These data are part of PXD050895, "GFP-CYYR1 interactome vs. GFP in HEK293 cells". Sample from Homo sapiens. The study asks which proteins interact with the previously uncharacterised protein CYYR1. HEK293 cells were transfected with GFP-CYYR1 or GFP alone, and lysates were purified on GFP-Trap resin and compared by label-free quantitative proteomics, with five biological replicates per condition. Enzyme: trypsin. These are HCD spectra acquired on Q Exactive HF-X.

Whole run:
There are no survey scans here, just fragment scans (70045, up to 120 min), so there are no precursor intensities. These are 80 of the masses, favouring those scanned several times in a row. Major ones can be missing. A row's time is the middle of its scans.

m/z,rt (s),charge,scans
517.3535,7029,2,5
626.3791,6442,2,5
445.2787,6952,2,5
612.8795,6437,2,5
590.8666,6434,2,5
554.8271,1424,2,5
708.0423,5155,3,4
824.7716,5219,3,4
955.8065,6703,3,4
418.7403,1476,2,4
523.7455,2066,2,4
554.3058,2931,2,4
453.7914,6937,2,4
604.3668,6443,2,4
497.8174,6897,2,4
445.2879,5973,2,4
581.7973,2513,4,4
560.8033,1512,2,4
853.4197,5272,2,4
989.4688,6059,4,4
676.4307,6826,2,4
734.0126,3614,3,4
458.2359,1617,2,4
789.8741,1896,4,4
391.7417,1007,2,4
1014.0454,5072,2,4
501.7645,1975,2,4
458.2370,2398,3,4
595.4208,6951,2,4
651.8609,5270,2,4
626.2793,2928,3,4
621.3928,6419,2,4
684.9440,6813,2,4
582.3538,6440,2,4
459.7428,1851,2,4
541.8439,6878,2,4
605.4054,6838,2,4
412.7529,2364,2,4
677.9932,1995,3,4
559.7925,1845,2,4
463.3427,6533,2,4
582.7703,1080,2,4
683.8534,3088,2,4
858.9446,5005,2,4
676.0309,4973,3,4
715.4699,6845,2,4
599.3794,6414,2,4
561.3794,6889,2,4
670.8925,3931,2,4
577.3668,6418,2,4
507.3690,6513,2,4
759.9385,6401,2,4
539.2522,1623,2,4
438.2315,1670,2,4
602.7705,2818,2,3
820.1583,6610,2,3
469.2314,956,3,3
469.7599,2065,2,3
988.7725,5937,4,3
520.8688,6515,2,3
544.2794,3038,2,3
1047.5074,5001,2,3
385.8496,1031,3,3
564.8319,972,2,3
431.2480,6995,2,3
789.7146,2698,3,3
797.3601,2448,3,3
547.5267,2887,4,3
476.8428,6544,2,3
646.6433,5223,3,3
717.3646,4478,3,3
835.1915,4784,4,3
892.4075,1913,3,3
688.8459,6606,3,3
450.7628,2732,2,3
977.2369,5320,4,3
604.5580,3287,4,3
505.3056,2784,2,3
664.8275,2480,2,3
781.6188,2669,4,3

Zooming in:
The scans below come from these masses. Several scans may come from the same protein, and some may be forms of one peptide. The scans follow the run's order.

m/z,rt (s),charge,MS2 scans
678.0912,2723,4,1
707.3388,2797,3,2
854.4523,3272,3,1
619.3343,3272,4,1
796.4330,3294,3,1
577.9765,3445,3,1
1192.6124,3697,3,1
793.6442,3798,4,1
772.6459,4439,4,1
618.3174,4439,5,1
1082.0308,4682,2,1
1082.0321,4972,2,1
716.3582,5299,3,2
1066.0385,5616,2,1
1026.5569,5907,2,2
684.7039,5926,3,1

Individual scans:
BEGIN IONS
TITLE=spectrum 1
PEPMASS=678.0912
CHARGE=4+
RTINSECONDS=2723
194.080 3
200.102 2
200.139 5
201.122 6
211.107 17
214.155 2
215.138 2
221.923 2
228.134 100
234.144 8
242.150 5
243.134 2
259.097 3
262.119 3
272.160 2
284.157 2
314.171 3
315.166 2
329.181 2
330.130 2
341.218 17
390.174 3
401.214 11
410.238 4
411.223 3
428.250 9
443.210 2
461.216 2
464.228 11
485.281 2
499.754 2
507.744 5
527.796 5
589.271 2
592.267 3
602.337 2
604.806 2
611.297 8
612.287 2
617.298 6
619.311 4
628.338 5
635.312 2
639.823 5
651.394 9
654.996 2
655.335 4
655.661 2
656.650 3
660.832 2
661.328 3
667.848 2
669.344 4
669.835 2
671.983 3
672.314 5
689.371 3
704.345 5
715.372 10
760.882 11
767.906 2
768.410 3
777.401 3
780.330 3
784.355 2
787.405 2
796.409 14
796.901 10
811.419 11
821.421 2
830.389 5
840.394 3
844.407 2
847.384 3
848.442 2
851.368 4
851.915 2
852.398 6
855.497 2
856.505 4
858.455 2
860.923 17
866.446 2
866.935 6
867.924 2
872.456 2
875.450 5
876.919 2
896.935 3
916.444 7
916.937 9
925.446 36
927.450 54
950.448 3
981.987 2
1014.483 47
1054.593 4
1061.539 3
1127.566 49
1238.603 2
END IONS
Call: FNQAQSGNIQSTVMLDKQKELDSK - 90%
From: Signal transducer and activator of transcription 1-alpha/beta (STAT1, P42224)
Explained peaks: y2 (234.144); b2 (262.119); b3 (390.174); b4-H2O (443.210); b4 (461.216); b5 (589.271); y10^2+ (602.337); y11^2+ (667.848); y13^2+ (767.906); y13^2+ isotope (768.410); y14^2+ (811.419); y15-H2O^2+ (866.446); y15-NH3^2+ (866.935); y15^2+ (875.450); b22^2+ (1238.603)
Another precursor seems to contribute: VQISPDSGGLPER, 2+, precursor 677.85. Ions: b2 (228.134); b3 (341.218); y3 (401.214); b4 (428.250); y6 (628.338); y7 (715.372); y9 (927.450); y10 (1014.483); y11 (1127.566)

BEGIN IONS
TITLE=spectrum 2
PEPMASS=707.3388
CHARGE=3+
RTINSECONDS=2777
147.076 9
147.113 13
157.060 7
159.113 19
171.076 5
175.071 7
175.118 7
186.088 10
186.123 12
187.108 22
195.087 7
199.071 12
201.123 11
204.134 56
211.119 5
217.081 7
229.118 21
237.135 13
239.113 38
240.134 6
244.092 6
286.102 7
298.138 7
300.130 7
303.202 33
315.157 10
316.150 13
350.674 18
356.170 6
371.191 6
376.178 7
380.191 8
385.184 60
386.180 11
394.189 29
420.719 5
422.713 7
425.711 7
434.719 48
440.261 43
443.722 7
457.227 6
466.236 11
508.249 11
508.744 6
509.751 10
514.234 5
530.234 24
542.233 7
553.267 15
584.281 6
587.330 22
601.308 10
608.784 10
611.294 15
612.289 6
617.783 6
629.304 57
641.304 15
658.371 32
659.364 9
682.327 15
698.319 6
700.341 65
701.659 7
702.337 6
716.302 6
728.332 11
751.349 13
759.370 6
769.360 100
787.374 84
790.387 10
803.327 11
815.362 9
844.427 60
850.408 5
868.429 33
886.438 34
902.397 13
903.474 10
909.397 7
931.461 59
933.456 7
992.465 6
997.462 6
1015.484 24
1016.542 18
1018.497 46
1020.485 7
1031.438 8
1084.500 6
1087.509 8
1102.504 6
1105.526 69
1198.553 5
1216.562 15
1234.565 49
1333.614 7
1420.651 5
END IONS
Call: HTFSGVASVESSSGEAFHVGK - 99%
From: Alpha-2-HS-glycoprotein (AHSG, P12763, Bos taurus), a common contaminant
Explained peaks: SS-CO internal (147.076); y1 (147.113); SS-H2O internal (157.060); SS internal (175.071); y2-H2O (186.123); y2-NH3 (187.108); ES-H2O internal (199.071); VE-CO internal (201.123); y2 (204.134); a2 (211.119); ES internal (217.081); VE internal (229.118); HV internal (237.135); b2 (239.113); SVE-H2O internal (298.138); y3 (303.202); b6^2+ (315.157); SVE internal (316.150); b7^2+ (350.674); AFH internal (356.170); b8-H2O^2+ (385.184); b3 (386.180); b8^2+ (394.189); y8^2+ (422.713); b9-H2O^2+ (434.719); y4 (440.261); b9^2+ (443.722); y9-H2O^2+ (457.227); y9^2+ (466.236); b10^2+ (508.249); y10^2+ (509.751); b5 (530.234); y11^2+ (553.267); y5 (587.330); a6 (601.308); y12-H2O^2+ (608.784); b6-H2O (611.294); y12^2+ (617.783); b6 (629.304); y6 (658.371); b7-H2O (682.327); b7 (700.341); parent-NH3^3+ (701.659); b8-H2O (769.360); b8 (787.374); y8 (844.427); b9-H2O (868.429); b9 (886.438); b18^2+ (909.397); y9 (931.461); b10-H2O (997.462); b10 (1015.484); y10 (1018.497); b11-H2O (1084.500); y11-H2O (1087.509); b11 (1102.504); y11 (1105.526); y12-H2O (1216.562); y12 (1234.565); b14 (1333.614); y14 (1420.651)

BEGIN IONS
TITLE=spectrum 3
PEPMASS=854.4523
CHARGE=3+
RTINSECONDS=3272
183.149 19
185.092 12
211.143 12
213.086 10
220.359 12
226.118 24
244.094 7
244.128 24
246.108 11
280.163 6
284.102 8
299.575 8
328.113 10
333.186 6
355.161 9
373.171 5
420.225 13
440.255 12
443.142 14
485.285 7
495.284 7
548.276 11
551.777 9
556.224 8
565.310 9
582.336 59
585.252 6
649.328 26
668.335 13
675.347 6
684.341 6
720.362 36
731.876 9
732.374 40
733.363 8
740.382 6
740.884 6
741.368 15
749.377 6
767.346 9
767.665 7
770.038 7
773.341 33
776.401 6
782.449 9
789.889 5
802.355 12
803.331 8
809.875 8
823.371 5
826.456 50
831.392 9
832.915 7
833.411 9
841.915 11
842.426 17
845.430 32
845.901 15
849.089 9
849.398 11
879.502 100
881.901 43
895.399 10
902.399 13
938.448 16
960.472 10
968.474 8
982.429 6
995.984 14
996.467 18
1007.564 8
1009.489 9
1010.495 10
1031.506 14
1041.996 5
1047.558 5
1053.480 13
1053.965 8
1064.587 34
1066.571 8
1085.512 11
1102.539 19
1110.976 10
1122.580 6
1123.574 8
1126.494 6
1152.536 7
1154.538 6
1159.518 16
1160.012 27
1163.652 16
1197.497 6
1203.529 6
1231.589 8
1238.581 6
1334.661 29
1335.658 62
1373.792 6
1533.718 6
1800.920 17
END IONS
Call: SSSGEAFHVGKTPIVGQPSIPGGPVR - 90%
From: Alpha-2-HS-glycoprotein (AHSG, P12763, Bos taurus), a common contaminant
Explained peaks: b3-H2O (244.094); y9^2+ (440.255); y5 (485.285); y10-H2O^2+ (495.284); y6-NH3 (565.310); y6 (582.336); b15-H2O^2+ (740.382); b15-NH3^2+ (740.884); b15^2+ (749.377); y8 (782.449); b8 (803.331); b17-H2O^2+ (832.915); b17-NH3^2+ (833.411); b17^2+ (841.915); y9 (879.502); b9 (902.399); y10 (1007.564); y11-NH3 (1047.558); y11 (1064.587); y12 (1163.652); y14 (1373.792)

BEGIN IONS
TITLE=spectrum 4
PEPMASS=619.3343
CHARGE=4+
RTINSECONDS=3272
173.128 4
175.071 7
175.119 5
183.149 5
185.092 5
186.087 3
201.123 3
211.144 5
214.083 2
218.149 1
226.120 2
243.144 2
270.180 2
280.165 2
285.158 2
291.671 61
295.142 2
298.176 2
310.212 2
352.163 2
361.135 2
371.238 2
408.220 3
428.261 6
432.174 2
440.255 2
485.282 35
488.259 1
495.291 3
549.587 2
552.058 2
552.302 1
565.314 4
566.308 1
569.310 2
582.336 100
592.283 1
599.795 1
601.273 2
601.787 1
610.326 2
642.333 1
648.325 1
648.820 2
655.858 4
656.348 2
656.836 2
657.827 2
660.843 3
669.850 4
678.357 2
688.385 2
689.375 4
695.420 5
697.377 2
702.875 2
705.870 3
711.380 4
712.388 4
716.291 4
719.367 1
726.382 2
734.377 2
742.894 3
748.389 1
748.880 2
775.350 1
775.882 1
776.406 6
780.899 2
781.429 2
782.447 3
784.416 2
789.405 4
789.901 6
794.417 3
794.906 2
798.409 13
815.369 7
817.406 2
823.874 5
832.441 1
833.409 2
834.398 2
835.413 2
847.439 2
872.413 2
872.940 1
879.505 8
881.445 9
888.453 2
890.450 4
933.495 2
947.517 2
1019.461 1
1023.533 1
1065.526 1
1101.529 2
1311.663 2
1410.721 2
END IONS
Relative to scan 3, the neutral mass is about 87.03 Da lighter. The peaks in common include scan 3's y5, y6, y8, y9 and y9^2+. Moved by the same mass, divided by the ion's charge: scan 3's b8 to 716.291 (b7 here), b9 to 815.369 (b8 here), b15^2+ to 705.870 (b14^2+ here), b17^2+ to 798.409 (b16^2+ here).
Call: SSGEAFHVGKTPIVGQPSIPGGPVR - 99%
From: Alpha-2-HS-glycoprotein (AHSG, P12763, Bos taurus), a common contaminant
Explained peaks: SI-CO internal (173.128); b2 (175.071); y1 (175.119); PI-CO internal (183.149); PS internal (185.092); GQ internal (186.087); SI internal (201.123); PI internal (211.144); b3-H2O (214.083); QP internal (226.120); y5^2+ (243.144); IVG internal (270.180); PSI-H2O internal (280.165); y6^2+ (291.671); PSI internal (298.176); PIV internal (310.212); b4 (361.135); y3 (371.238); y4 (428.261); b5 (432.174); y9^2+ (440.255); y5 (485.282); PIVGQ internal (495.291); y6-NH3 (565.314); y6 (582.336); b12^2+ (599.795); y7 (695.420); b14^2+ (705.870); b7 (716.291); b15^2+ (734.377); y8 (782.447); b16-H2O^2+ (789.405); b16-NH3^2+ (789.901); b16^2+ (798.409); b8 (815.369); y9 (879.505); b18-H2O^2+ (881.445); b18^2+ (890.450); b11 (1101.529); b13 (1311.663); b14 (1410.721)

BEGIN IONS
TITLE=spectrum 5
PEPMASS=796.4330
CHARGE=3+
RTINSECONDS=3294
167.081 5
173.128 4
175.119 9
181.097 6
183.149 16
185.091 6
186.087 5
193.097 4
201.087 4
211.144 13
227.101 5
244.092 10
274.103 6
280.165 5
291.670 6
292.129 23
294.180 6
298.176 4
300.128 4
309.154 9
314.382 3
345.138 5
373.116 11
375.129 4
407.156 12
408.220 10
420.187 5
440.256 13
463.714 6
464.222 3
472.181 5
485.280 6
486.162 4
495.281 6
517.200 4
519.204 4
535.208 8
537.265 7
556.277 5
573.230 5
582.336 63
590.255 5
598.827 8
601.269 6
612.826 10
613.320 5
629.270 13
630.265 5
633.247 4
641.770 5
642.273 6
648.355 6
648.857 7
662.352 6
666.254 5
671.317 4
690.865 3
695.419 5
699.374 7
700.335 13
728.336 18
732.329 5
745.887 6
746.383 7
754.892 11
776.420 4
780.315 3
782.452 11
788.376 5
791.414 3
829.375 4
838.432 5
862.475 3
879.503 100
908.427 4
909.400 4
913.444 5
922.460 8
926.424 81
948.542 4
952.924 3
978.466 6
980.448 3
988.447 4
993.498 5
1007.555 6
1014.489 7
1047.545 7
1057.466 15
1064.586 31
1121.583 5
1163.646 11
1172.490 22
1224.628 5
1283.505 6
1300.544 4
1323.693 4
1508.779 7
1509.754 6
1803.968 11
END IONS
Against scan 4, this peptide measures about 87.03 Da lighter. Shared peaks include scan 4's y1, y5, y6, y6^2+, y7, y8, y9 and y9^2+. Moved by the same mass: that scan's b4 to 274.103 (b3 here), b5 to 345.138 (b4 here), b7 to 629.270 (b6 here), b8 to 728.336 (b7 here), b11 to 1014.489 (b10 here).
Call: SGEAFHVGKTPIVGQPSIPGGPVR - 99%
From: Alpha-2-HS-glycoprotein (AHSG, P12763, Bos taurus), a common contaminant
Explained peaks: PS-H2O internal (167.081); y1 (175.119); PI-CO internal (183.149); PS internal (185.091); GQ internal (186.087); EA internal (201.087); PI internal (211.144); b3 (274.103); PSI-H2O internal (280.165); y6^2+ (291.670); PSI internal (298.176); PGGP internal (309.154); b4 (345.138); PGGPV internal (408.220); y9^2+ (440.256); y5 (485.280); y10-H2O^2+ (495.281); b11^2+ (556.277); y6 (582.336); a6 (601.269); b12^2+ (612.826); b6 (629.270); b13^2+ (662.352); b14^2+ (690.865); y7 (695.419); a7 (700.335); b7 (728.336); b15-H2O^2+ (745.887); b15-NH3^2+ (746.383); b15^2+ (754.892); y8 (782.452); b17-NH3^2+ (838.432); y9-NH3 (862.475); y9 (879.503); b9 (913.444); y19^2+ (948.542); y10 (1007.555); b10 (1014.489); y11-NH3 (1047.545); y11 (1064.586); y12 (1163.646); b12 (1224.628); b13 (1323.693); b15 (1508.779)

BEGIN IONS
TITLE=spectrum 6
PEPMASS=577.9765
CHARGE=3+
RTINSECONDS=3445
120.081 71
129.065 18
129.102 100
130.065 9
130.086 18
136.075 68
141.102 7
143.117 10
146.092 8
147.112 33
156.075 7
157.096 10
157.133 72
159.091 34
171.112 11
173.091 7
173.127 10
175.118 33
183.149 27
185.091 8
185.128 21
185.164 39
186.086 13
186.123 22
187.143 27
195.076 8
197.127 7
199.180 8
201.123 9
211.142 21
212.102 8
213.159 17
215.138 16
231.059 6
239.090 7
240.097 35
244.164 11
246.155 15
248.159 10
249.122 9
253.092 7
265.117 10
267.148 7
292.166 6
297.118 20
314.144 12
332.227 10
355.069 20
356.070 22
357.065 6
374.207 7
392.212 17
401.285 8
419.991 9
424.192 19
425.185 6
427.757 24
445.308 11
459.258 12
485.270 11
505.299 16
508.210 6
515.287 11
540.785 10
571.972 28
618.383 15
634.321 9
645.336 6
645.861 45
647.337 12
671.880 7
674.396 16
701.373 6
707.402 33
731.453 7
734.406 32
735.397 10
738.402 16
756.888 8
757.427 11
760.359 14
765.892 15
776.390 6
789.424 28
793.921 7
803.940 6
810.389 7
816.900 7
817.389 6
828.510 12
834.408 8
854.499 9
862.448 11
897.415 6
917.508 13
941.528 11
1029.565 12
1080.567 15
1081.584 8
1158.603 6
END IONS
Call: QQGQPLYKDSWLLR - 99%
From: Actin-related protein 8 (ACTR8, Q9H981)
Explained peaks: immonium Y (136.075); immonium W (159.091); y1 (175.118); b2-NH3 (240.097); b3-NH3 (297.118); b3 (314.144); PLY internal (374.207); y3 (401.285); b4-H2O (424.192); y7^2+ (459.258); y8^2+ (540.785); parent-H2O^3+ (571.972); b6-H2O (634.321); y10^2+ (645.861); y5 (674.396); y11-NH3^2+ (701.373); y12^2+ (738.402); y6 (789.424); y13-NH3^2+ (793.921); y7 (917.508); y8 (1080.567)

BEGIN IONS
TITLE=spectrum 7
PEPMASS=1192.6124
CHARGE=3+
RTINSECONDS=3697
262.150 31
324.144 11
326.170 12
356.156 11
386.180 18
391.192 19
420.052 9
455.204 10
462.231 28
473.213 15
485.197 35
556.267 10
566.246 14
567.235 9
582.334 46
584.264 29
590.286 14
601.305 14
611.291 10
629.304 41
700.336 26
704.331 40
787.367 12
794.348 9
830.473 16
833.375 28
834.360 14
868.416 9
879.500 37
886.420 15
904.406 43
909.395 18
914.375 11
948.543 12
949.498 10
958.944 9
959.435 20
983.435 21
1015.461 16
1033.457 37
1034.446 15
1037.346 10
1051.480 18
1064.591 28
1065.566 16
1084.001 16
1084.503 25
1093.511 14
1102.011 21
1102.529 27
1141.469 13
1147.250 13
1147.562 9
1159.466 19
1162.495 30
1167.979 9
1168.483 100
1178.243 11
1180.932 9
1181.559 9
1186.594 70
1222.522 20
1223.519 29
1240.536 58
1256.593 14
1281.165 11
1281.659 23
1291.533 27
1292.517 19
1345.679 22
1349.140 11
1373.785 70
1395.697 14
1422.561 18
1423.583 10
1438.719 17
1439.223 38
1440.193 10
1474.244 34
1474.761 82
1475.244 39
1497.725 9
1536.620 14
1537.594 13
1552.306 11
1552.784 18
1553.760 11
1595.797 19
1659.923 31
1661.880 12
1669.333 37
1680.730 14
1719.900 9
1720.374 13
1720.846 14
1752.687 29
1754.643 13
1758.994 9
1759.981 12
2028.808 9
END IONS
Relative to scan 3, this peptide measures about 1014.48 Da heavier. Recurring here: scan 3's y6, y9, y11 and y14. Moved by the same mass, divided by the ion's charge: scan 3's b15^2+ to 1256.593 (b25^2+ here), b17^2+ to 1349.140 (b27^2+ here).
Call: HTFSGVASVESSSGEAFHVGKTPIVGQPSIPGGPVR - 99%
From: Alpha-2-HS-glycoprotein (AHSG, P12763, Bos taurus), a common contaminant
Explained peaks: b3 (386.180); b4-H2O (455.204); b4 (473.213); y6 (582.334); a6 (601.305); b6-H2O (611.291); b6 (629.304); b7 (700.336); b8 (787.367); y17^2+ (830.473); b9-H2O (868.416); y9 (879.500); b9 (886.420); b18^2+ (909.395); y19^2+ (948.543); b19^2+ (958.944); b10 (1015.461); b21^2+ (1051.480); y11 (1064.591); b11-H2O (1084.503); b22-NH3^2+ (1093.511); b22^2+ (1102.011); b11 (1102.529); parent-H2O^3+ (1186.594); b25^2+ (1256.593); y26^2+ (1281.165); y26^2+ isotope (1281.659); y27^2+ (1345.679); b27^2+ (1349.140); y14 (1373.785); y29^2+ (1438.719); y29^2+ isotope (1439.223); y30^2+ (1474.244); b30^2+ (1497.725); y32^2+ (1552.306); y33^2+ (1595.797); y17 (1659.923); y34^2+ (1669.333); b17 (1680.730); y35^2+ (1719.900); y18 (1758.994)
Another precursor seems to contribute: QEPEVNGGSGDAVPSGNEVSENMEEEAENQAESR, 3+, precursor 1192.50. Ions: y2 (262.150); y3 (391.192); y5 (590.286); y6 (704.331); y8 (904.406); b12 (1141.469); y10 (1162.495); b13 (1240.536); y11 (1291.533); y12 (1422.561); y13 (1536.620); y15 (1752.687)

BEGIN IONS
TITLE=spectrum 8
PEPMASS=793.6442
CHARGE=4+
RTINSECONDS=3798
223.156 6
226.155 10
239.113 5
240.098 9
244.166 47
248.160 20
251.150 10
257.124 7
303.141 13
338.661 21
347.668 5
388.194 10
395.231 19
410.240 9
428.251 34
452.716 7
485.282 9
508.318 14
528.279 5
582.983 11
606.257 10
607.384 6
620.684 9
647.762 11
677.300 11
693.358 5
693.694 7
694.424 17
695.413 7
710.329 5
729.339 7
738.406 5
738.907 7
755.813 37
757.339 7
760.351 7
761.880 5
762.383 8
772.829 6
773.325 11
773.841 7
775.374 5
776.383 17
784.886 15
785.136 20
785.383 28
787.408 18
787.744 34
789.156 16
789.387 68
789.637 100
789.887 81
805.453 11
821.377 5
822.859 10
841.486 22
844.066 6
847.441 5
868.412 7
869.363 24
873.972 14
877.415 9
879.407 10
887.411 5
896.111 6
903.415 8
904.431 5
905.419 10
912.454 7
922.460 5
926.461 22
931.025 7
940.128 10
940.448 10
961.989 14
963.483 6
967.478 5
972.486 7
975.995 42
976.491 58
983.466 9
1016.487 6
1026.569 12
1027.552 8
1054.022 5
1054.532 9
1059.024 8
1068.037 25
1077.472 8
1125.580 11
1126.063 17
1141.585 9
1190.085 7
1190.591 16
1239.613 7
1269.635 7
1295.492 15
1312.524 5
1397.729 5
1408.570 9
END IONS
Call: QQTQHAVEGDCDIHVLKQDGQFSVLFTK - 99%
From: Alpha-2-HS-glycoprotein (AHSG, P12763, Bos taurus), a common contaminant
Explained peaks: b2-H2O (239.113); b2-NH3 (240.098); y2 (248.160); b2 (257.124); b5-H2O^2+ (303.141); b6-H2O^2+ (338.661); b6^2+ (347.668); b7-H2O^2+ (388.194); y3 (395.231); b8-H2O^2+ (452.716); y8^2+ (485.282); y4 (508.318); y15^3+ (582.983); b5-NH3 (606.257); y5 (607.384); y16^3+ (620.684); b12-H2O^2+ (647.762); b6-NH3 (677.300); y18^3+ (693.358); y18^3+ isotope (693.694); y6 (694.424); b14-H2O^2+ (772.829); b14-NH3^2+ (773.325); b7-H2O (775.374); b7-NH3 (776.383); parent-H2O^4+ (789.156); parent-NH3^4+ (789.387); parent-NH3^4+ isotope (789.637); parent-NH3^4+ 2nd isotope (789.887); y14^2+ (805.453); b15-NH3^2+ (822.859); y7 (841.486); y15^2+ (873.972); b16-NH3^2+ (879.407); y24^3+ (896.111); b8-H2O (904.431); b8-NH3 (905.419); b25^3+ (926.461); y26^3+ (972.486); y9 (1026.569); b10-NH3 (1077.472); y20^2+ (1125.580); y10 (1141.585); y21^2+ (1190.085); y21^2+ isotope (1190.591); y22^2+ (1239.613); y11 (1269.635); b12-NH3 (1295.492); b12 (1312.524); y12 (1397.729); b13-NH3 (1408.570)

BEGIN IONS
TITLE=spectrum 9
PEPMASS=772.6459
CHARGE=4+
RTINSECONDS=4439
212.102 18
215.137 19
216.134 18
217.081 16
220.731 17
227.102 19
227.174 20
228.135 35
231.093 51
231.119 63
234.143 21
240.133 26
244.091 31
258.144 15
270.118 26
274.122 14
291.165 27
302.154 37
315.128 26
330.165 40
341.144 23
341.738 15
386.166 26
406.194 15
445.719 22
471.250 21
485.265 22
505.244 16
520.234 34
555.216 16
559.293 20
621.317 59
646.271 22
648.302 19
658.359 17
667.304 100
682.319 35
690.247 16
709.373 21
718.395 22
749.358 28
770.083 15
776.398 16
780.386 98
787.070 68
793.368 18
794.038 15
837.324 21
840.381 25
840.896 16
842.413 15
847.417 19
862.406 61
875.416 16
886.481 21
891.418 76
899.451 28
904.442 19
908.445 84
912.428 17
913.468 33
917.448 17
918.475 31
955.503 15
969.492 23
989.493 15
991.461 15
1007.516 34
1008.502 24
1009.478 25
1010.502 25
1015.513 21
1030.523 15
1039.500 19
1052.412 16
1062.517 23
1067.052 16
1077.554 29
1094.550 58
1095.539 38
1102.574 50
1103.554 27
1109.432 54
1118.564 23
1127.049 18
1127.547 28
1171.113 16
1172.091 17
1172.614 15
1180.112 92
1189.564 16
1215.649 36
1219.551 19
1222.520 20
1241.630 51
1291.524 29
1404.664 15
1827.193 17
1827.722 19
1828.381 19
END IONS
Call: VMAAENIPENPLKYLYPNIDKDHAFGK - 90%
From: Signal transducer and activator of transcription 1-alpha/beta (STAT1, P42224)
Explained peaks: b2 (231.119); b3 (302.154); y5 (559.293); y11^2+ (621.317); y20^3+ (787.070); y8-H2O (899.451); y8 (917.448); y9 (1030.523); y18^2+ (1067.052); b19-NH3^2+ (1077.554); y10-NH3 (1127.547); y20-H2O^2+ (1171.113); y20^2+ (1180.112); y11 (1241.630); y12 (1404.664)

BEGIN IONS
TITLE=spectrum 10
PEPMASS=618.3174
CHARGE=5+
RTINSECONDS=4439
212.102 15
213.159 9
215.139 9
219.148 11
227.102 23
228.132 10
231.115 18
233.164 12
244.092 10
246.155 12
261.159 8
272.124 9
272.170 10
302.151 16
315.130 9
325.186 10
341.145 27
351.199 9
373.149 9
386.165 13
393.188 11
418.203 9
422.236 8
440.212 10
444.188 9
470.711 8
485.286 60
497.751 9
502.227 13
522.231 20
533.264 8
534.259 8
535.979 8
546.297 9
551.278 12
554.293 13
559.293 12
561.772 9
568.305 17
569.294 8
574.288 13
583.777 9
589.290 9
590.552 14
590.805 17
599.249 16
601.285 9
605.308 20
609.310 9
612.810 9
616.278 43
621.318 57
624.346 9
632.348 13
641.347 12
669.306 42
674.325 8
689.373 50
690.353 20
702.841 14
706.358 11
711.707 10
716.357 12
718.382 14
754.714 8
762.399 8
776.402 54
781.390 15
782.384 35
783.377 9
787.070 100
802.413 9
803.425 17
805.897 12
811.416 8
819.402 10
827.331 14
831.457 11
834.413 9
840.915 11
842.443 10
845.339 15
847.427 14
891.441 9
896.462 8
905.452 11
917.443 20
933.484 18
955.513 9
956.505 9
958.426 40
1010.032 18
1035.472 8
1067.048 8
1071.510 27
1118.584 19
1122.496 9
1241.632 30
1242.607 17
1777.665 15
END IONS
The same neutral mass as scan 9, in a different charge state and at about the same time. Recurring here: that scan's b2, b3, y5, y8, y11, y11^2+, y18^2+ and y20^3+.
Call: VMAAENIPENPLKYLYPNIDKDHAFGK - 99%
From: Signal transducer and activator of transcription 1-alpha/beta (STAT1, P42224)
Explained peaks: b2 (231.115); AAE internal (272.124); b3 (302.151); AEN internal (315.130); NIP internal (325.186); PEN internal (341.145); y3 (351.199); AAEN internal (386.165); y4 (422.236); YLY internal (440.212); b5 (502.227); PENPL internal (551.278); y5 (559.293); PNIDK internal (568.305); b6-NH3 (599.249); y11-NH3^2+ (612.810); b6 (616.278); y11^2+ (621.318); y16^3+ (641.347); y6 (674.325); y12^2+ (702.841); y18^3+ (711.707); y19^3+ (754.714); y20^3+ (787.070); y7 (802.413); y14^2+ (840.915); b15^2+ (842.443); y15-NH3^2+ (896.462); y8 (917.443); y17^2+ (1010.032); y18^2+ (1067.048); y11 (1241.632)

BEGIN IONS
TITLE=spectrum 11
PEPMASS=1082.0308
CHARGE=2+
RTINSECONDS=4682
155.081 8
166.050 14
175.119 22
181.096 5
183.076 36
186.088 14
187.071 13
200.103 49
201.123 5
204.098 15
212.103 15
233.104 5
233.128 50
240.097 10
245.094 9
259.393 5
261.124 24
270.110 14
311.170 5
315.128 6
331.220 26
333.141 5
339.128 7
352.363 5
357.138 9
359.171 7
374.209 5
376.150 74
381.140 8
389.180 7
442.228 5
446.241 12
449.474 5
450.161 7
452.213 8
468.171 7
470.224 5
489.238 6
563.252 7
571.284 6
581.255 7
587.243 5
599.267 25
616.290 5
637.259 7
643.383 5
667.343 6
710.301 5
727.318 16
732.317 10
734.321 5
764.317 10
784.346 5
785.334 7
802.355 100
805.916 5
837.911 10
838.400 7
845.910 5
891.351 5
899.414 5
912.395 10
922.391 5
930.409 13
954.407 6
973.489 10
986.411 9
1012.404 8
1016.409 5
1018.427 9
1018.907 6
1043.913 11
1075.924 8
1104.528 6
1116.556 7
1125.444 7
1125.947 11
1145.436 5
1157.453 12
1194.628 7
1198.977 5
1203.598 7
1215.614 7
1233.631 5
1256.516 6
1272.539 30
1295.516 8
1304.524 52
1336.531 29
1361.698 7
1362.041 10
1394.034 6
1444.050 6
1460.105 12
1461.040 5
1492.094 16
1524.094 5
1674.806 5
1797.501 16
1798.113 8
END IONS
Call: M[Oxidation]LLDPM[Oxidation]GGIVMTNDGNAILR - 85%; alternatively QLSLGQGSYTVVQPGDSLEQG - 5%
Different peptides fit this precursor.
From: T-complex protein 1 subunit gamma (CCT3, P49368)
Explained peaks (top candidate): y1 (175.119); a2 (233.128); b2 (261.124); b3 (374.209); b4 (489.238); y6 (643.383); y16-CH4SO^2+ (805.916); y16^2+ (837.911); y9 (973.489); y10 (1104.528); y11 (1203.598); y16 (1674.806)

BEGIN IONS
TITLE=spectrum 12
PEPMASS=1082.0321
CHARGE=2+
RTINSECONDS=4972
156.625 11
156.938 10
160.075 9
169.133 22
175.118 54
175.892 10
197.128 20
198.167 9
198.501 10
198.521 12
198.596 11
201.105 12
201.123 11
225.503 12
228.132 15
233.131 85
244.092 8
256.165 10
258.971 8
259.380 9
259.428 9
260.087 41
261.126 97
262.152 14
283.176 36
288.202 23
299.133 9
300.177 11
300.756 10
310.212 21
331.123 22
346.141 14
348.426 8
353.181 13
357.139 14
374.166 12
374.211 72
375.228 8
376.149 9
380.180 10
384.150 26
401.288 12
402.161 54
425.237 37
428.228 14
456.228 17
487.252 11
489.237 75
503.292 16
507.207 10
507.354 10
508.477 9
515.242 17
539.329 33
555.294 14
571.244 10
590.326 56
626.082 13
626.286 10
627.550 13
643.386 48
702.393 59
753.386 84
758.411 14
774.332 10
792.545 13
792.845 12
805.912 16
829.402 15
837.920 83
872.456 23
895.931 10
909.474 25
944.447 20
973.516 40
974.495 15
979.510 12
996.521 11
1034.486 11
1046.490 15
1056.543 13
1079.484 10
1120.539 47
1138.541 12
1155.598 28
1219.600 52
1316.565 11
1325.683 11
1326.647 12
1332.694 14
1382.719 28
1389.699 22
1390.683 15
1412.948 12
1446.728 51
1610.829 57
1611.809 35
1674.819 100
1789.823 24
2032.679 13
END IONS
Same precursor as scan 11, but 5 min later. A modification may sit on another residue here, which would move the fragments between the two sites. Recurring here: that scan's b2, b3, b4, y1, y6, y16 and y16^2+.
Call: M[Oxidation]LLDPMGGIVM[Oxidation]TNDGNAILR - 99%
From: T-complex protein 1 subunit gamma (CCT3, P49368)
Explained peaks: y1 (175.118); b2-CH4SO (197.128); GGI internal (228.132); a2 (233.131); b2 (261.126); y2 (288.202); b3-CH4SO (310.212); TND internal (331.123); b3 (374.211); y3 (401.288); b4-CH4SO (425.237); PMGGI internal (456.228); b4 (489.237); PMGGIV internal (555.294); y6 (643.386); y7 (758.411); y16-CH4SO^2+ (805.912); y16-NH3^2+ (829.402); y16^2+ (837.920); y8 (872.456); b9 (944.447); y9 (973.516); y10-CH4SO (1056.543); y10 (1120.539); y11 (1219.600); y12 (1332.694); y13 (1389.699); y14 (1446.728); y16-CH4SO (1610.829); y16 (1674.819); y17 (1789.823)

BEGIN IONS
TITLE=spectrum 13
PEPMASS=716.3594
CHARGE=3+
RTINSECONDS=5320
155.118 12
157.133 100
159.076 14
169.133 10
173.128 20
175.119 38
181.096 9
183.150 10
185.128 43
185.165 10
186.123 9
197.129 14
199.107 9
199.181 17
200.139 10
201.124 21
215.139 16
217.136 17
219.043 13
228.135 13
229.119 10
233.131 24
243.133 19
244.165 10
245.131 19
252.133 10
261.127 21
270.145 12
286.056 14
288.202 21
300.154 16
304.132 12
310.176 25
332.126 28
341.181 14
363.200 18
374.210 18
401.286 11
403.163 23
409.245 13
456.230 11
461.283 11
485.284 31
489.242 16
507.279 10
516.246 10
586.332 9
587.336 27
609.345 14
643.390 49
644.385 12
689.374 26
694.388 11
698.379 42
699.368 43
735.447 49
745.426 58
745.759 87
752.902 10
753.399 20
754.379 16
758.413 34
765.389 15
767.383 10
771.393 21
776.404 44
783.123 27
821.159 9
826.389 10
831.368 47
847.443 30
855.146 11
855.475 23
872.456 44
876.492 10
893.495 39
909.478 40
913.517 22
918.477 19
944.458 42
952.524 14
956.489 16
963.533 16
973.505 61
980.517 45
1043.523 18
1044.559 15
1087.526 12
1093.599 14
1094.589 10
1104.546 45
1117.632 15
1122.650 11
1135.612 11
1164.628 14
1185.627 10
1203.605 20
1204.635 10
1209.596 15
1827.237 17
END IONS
Compared with scan 11, this peptide measures about 15.99 Da lighter. Shared peaks include that scan's b2, b3, b4, y1, y6, y9, y10 and y11.
Call: M[Oxidation]LLDPMGGIVMTNDGNAILR - 98%
From: T-complex protein 1 subunit gamma (CCT3, P49368)
Explained peaks: y1 (175.119); b2-CH4SO (197.129); GGI internal (228.135); a2 (233.131); b2 (261.127); y2 (288.202); b3 (374.210); y3 (401.286); PMGGI internal (456.230); b4 (489.242); y6 (643.390); y7 (758.413); b8 (831.368); y8 (872.456); b9 (944.458); y9 (973.505); b10 (1043.523); y10-NH3 (1087.526); y10 (1104.546); y11 (1203.605)

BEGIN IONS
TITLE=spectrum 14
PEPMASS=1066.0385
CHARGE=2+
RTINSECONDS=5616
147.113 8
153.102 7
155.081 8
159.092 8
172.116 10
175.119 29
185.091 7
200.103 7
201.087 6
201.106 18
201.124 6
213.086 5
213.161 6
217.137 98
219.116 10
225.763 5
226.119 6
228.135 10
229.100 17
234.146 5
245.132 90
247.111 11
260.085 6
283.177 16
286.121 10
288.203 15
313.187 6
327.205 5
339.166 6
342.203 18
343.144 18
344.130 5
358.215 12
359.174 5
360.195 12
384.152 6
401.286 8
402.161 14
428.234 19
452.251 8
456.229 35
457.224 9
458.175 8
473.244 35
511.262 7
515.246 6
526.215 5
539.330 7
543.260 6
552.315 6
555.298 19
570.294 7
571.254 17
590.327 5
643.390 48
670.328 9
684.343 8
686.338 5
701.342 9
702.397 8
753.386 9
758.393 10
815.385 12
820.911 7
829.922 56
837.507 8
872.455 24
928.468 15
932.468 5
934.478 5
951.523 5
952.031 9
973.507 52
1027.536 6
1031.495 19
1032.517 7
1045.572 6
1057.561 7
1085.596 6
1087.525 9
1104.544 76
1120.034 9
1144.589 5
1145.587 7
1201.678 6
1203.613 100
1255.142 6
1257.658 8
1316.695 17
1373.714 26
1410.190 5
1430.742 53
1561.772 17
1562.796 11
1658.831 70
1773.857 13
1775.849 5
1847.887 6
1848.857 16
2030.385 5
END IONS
Compared with scan 13, this peptide measures about 15.99 Da lighter. Recurring here: scan 13's y1, y2, y3, y6, y8, y9, y10 and y11. Shifted by that mass: that scan's b2 to 245.132, b3 to 358.215, b4 to 473.244, b8 to 815.385, b9 to 928.468.
Call: MLLDPMGGIVMTNDGNAILR - 99%
From: T-complex protein 1 subunit gamma (CCT3, P49368)
Explained peaks: y1 (175.119); DP-CO internal (185.091); PM-CO internal (201.106); DP internal (213.086); IV internal (213.161); a2 (217.137); GGI internal (228.135); PM internal (229.100); b2 (245.132); PMG internal (286.121); y2 (288.203); GGIV internal (327.205); LLD internal (342.203); PMGG internal (343.144); DPM internal (344.130); b3 (358.215); MGGI internal (359.174); y3 (401.286); PMGGI internal (456.229); b4 (473.244); PMGGIV internal (555.298); b5 (570.294); y6 (643.390); b6 (701.342); b8 (815.385); y16-H2O^2+ (820.911); y16^2+ (829.922); y8 (872.455); b9 (928.468); y9 (973.507); b10 (1027.536); y10-NH3 (1087.525); y10 (1104.544); y11 (1203.613); y12 (1316.695); y13 (1373.714); y14 (1430.742); y15 (1561.772); y16 (1658.831); y17 (1773.857)

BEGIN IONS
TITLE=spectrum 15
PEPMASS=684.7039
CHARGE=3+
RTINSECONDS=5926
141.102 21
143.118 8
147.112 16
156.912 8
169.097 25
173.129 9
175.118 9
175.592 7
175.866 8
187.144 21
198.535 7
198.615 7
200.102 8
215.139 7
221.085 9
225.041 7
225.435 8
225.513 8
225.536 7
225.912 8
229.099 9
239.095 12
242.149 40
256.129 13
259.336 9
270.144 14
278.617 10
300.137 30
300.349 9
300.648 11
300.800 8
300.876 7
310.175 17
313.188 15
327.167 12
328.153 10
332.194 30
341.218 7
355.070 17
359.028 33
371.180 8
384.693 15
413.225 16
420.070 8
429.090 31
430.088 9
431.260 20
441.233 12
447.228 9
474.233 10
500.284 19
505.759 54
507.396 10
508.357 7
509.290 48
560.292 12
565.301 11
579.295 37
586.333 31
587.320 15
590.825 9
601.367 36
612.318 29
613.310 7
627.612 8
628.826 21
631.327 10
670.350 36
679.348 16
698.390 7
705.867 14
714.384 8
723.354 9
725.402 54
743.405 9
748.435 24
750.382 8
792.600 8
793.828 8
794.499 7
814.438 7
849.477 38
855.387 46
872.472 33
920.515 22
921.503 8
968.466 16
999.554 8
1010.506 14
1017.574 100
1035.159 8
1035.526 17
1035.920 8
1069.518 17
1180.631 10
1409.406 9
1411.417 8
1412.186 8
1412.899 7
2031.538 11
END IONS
Call: LQAPMALFYPATFGIVGQK - 99%
From: Actin-related protein 8 (ACTR8, Q9H981)
Explained peaks: y1 (147.112); b2 (242.149); PAT internal (270.144); APM internal (300.137); b3 (313.188); y3 (332.194); PMAL internal (413.225); y4 (431.260); PATFG internal (474.233); y10-H2O^2+ (500.284); y10^2+ (509.290); PMALF internal (560.292); PATFGI internal (587.320); y11^2+ (590.825); y6 (601.367); b6 (612.318); PMALFY internal (723.354); b7 (725.402); y7 (748.435); y8 (849.477); b8 (872.472); y9 (920.515); y10-H2O (999.554); y10 (1017.574); b9 (1035.526); y11 (1180.631)

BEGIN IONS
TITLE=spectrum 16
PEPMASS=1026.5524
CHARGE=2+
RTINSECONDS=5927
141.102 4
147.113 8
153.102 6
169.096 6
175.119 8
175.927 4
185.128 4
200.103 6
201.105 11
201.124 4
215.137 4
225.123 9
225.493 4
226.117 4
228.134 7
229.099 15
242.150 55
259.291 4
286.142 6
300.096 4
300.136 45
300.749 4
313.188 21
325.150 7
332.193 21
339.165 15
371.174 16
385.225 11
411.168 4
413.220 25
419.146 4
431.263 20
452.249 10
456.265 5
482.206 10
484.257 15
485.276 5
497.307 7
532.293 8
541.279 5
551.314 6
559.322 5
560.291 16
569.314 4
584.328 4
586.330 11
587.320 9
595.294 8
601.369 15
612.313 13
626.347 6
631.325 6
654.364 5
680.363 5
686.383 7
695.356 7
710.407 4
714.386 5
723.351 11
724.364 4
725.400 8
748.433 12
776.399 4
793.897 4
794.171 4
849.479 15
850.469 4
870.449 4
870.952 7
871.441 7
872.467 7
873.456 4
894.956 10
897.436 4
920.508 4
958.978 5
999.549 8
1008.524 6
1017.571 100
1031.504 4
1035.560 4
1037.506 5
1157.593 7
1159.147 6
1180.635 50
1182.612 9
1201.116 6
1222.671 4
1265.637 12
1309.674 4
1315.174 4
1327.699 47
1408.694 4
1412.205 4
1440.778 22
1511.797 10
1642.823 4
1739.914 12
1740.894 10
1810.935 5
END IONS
Same neutral mass as scan 15, at another charge and at about the same time. The peaks in common include scan 15's y3, y4, y6, y7, y8, y9, y10 and y11.
Call: LQAPMALFYPATFGIVGQK - 99%
From: Actin-related protein 8 (ACTR8, Q9H981)
Explained peaks: AP-CO internal (141.102); y1 (147.113); AP internal (169.096); AL internal (185.128); QA internal (200.103); PM-CO internal (201.105); b2-NH3 (225.123); PM internal (229.099); b2 (242.150); APM internal (300.136); b3 (313.188); y3 (332.193); APMA internal (371.174); PMAL internal (413.220); y4 (431.263); y9-NH3^2+ (452.249); b5 (541.279); PMALF internal (560.291); PATFGI internal (587.320); b6-NH3 (595.294); y6 (601.369); b6 (612.313); PMALFY internal (723.351); b7 (725.400); y7 (748.433); y8 (849.479); y16^2+ (870.449); y16^2+ isotope (870.952); b8 (872.467); y9 (920.508); y10-H2O (999.549); y10 (1017.571); y11 (1180.635); y12-H2O (1309.674); y12 (1327.699); y13 (1440.778); y14 (1511.797); y16 (1739.914); y17 (1810.935)

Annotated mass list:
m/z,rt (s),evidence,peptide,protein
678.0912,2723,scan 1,FNQAQSGNIQSTVMLDKQKELDSK,STAT1
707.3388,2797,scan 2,HTFSGVASVESSSGEAFHVGK,"AHSG of Bos taurus, a contaminant"
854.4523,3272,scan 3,SSSGEAFHVGKTPIVGQPSIPGGPVR,"AHSG of Bos taurus, a contaminant"
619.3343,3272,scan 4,SSGEAFHVGKTPIVGQPSIPGGPVR,"AHSG of Bos taurus, a contaminant"
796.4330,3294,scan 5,SGEAFHVGKTPIVGQPSIPGGPVR,"AHSG of Bos taurus, a contaminant"
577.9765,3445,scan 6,QQGQPLYKDSWLLR,ACTR8
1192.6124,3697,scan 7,HTFSGVASVESSSGEAFHVGKTPIVGQPSIPGGPVR,"AHSG of Bos taurus, a contaminant"
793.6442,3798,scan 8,QQTQHAVEGDCDIHVLKQDGQFSVLFTK,"AHSG of Bos taurus, a contaminant"
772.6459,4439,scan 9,VMAAENIPENPLKYLYPNIDKDHAFGK,STAT1
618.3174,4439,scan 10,VMAAENIPENPLKYLYPNIDKDHAFGK,STAT1
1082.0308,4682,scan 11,M[Oxidation]LLDPM[Oxidation]GGIVMTNDGNAILR,CCT3
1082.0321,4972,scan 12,M[Oxidation]LLDPMGGIVM[Oxidation]TNDGNAILR,CCT3
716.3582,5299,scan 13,M[Oxidation]LLDPMGGIVMTNDGNAILR,CCT3
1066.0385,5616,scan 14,MLLDPMGGIVMTNDGNAILR,CCT3
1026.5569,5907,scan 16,LQAPMALFYPATFGIVGQK,ACTR8
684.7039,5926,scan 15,LQAPMALFYPATFGIVGQK,ACTR8

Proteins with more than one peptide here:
- Scans 1, 9 and 10: 2 peptides of Signal transducer and activator of transcription 1-alpha/beta (STAT1, P42224). These scans cover residues 122-145 and 653-679 of its 750 residues.
- Scans 2, 3, 4, 5, 7 and 8: 6 peptides of Alpha-2-HS-glycoprotein (AHSG, P12763, Bos taurus), a common contaminant. These scans cover residues 104-131 and 313-348 of its 359 residues.
- Scans 6, 15 and 16: 2 peptides of Actin-related protein 8 (ACTR8, Q9H981). These scans cover residues 81-94 and 386-404 of its 624 residues.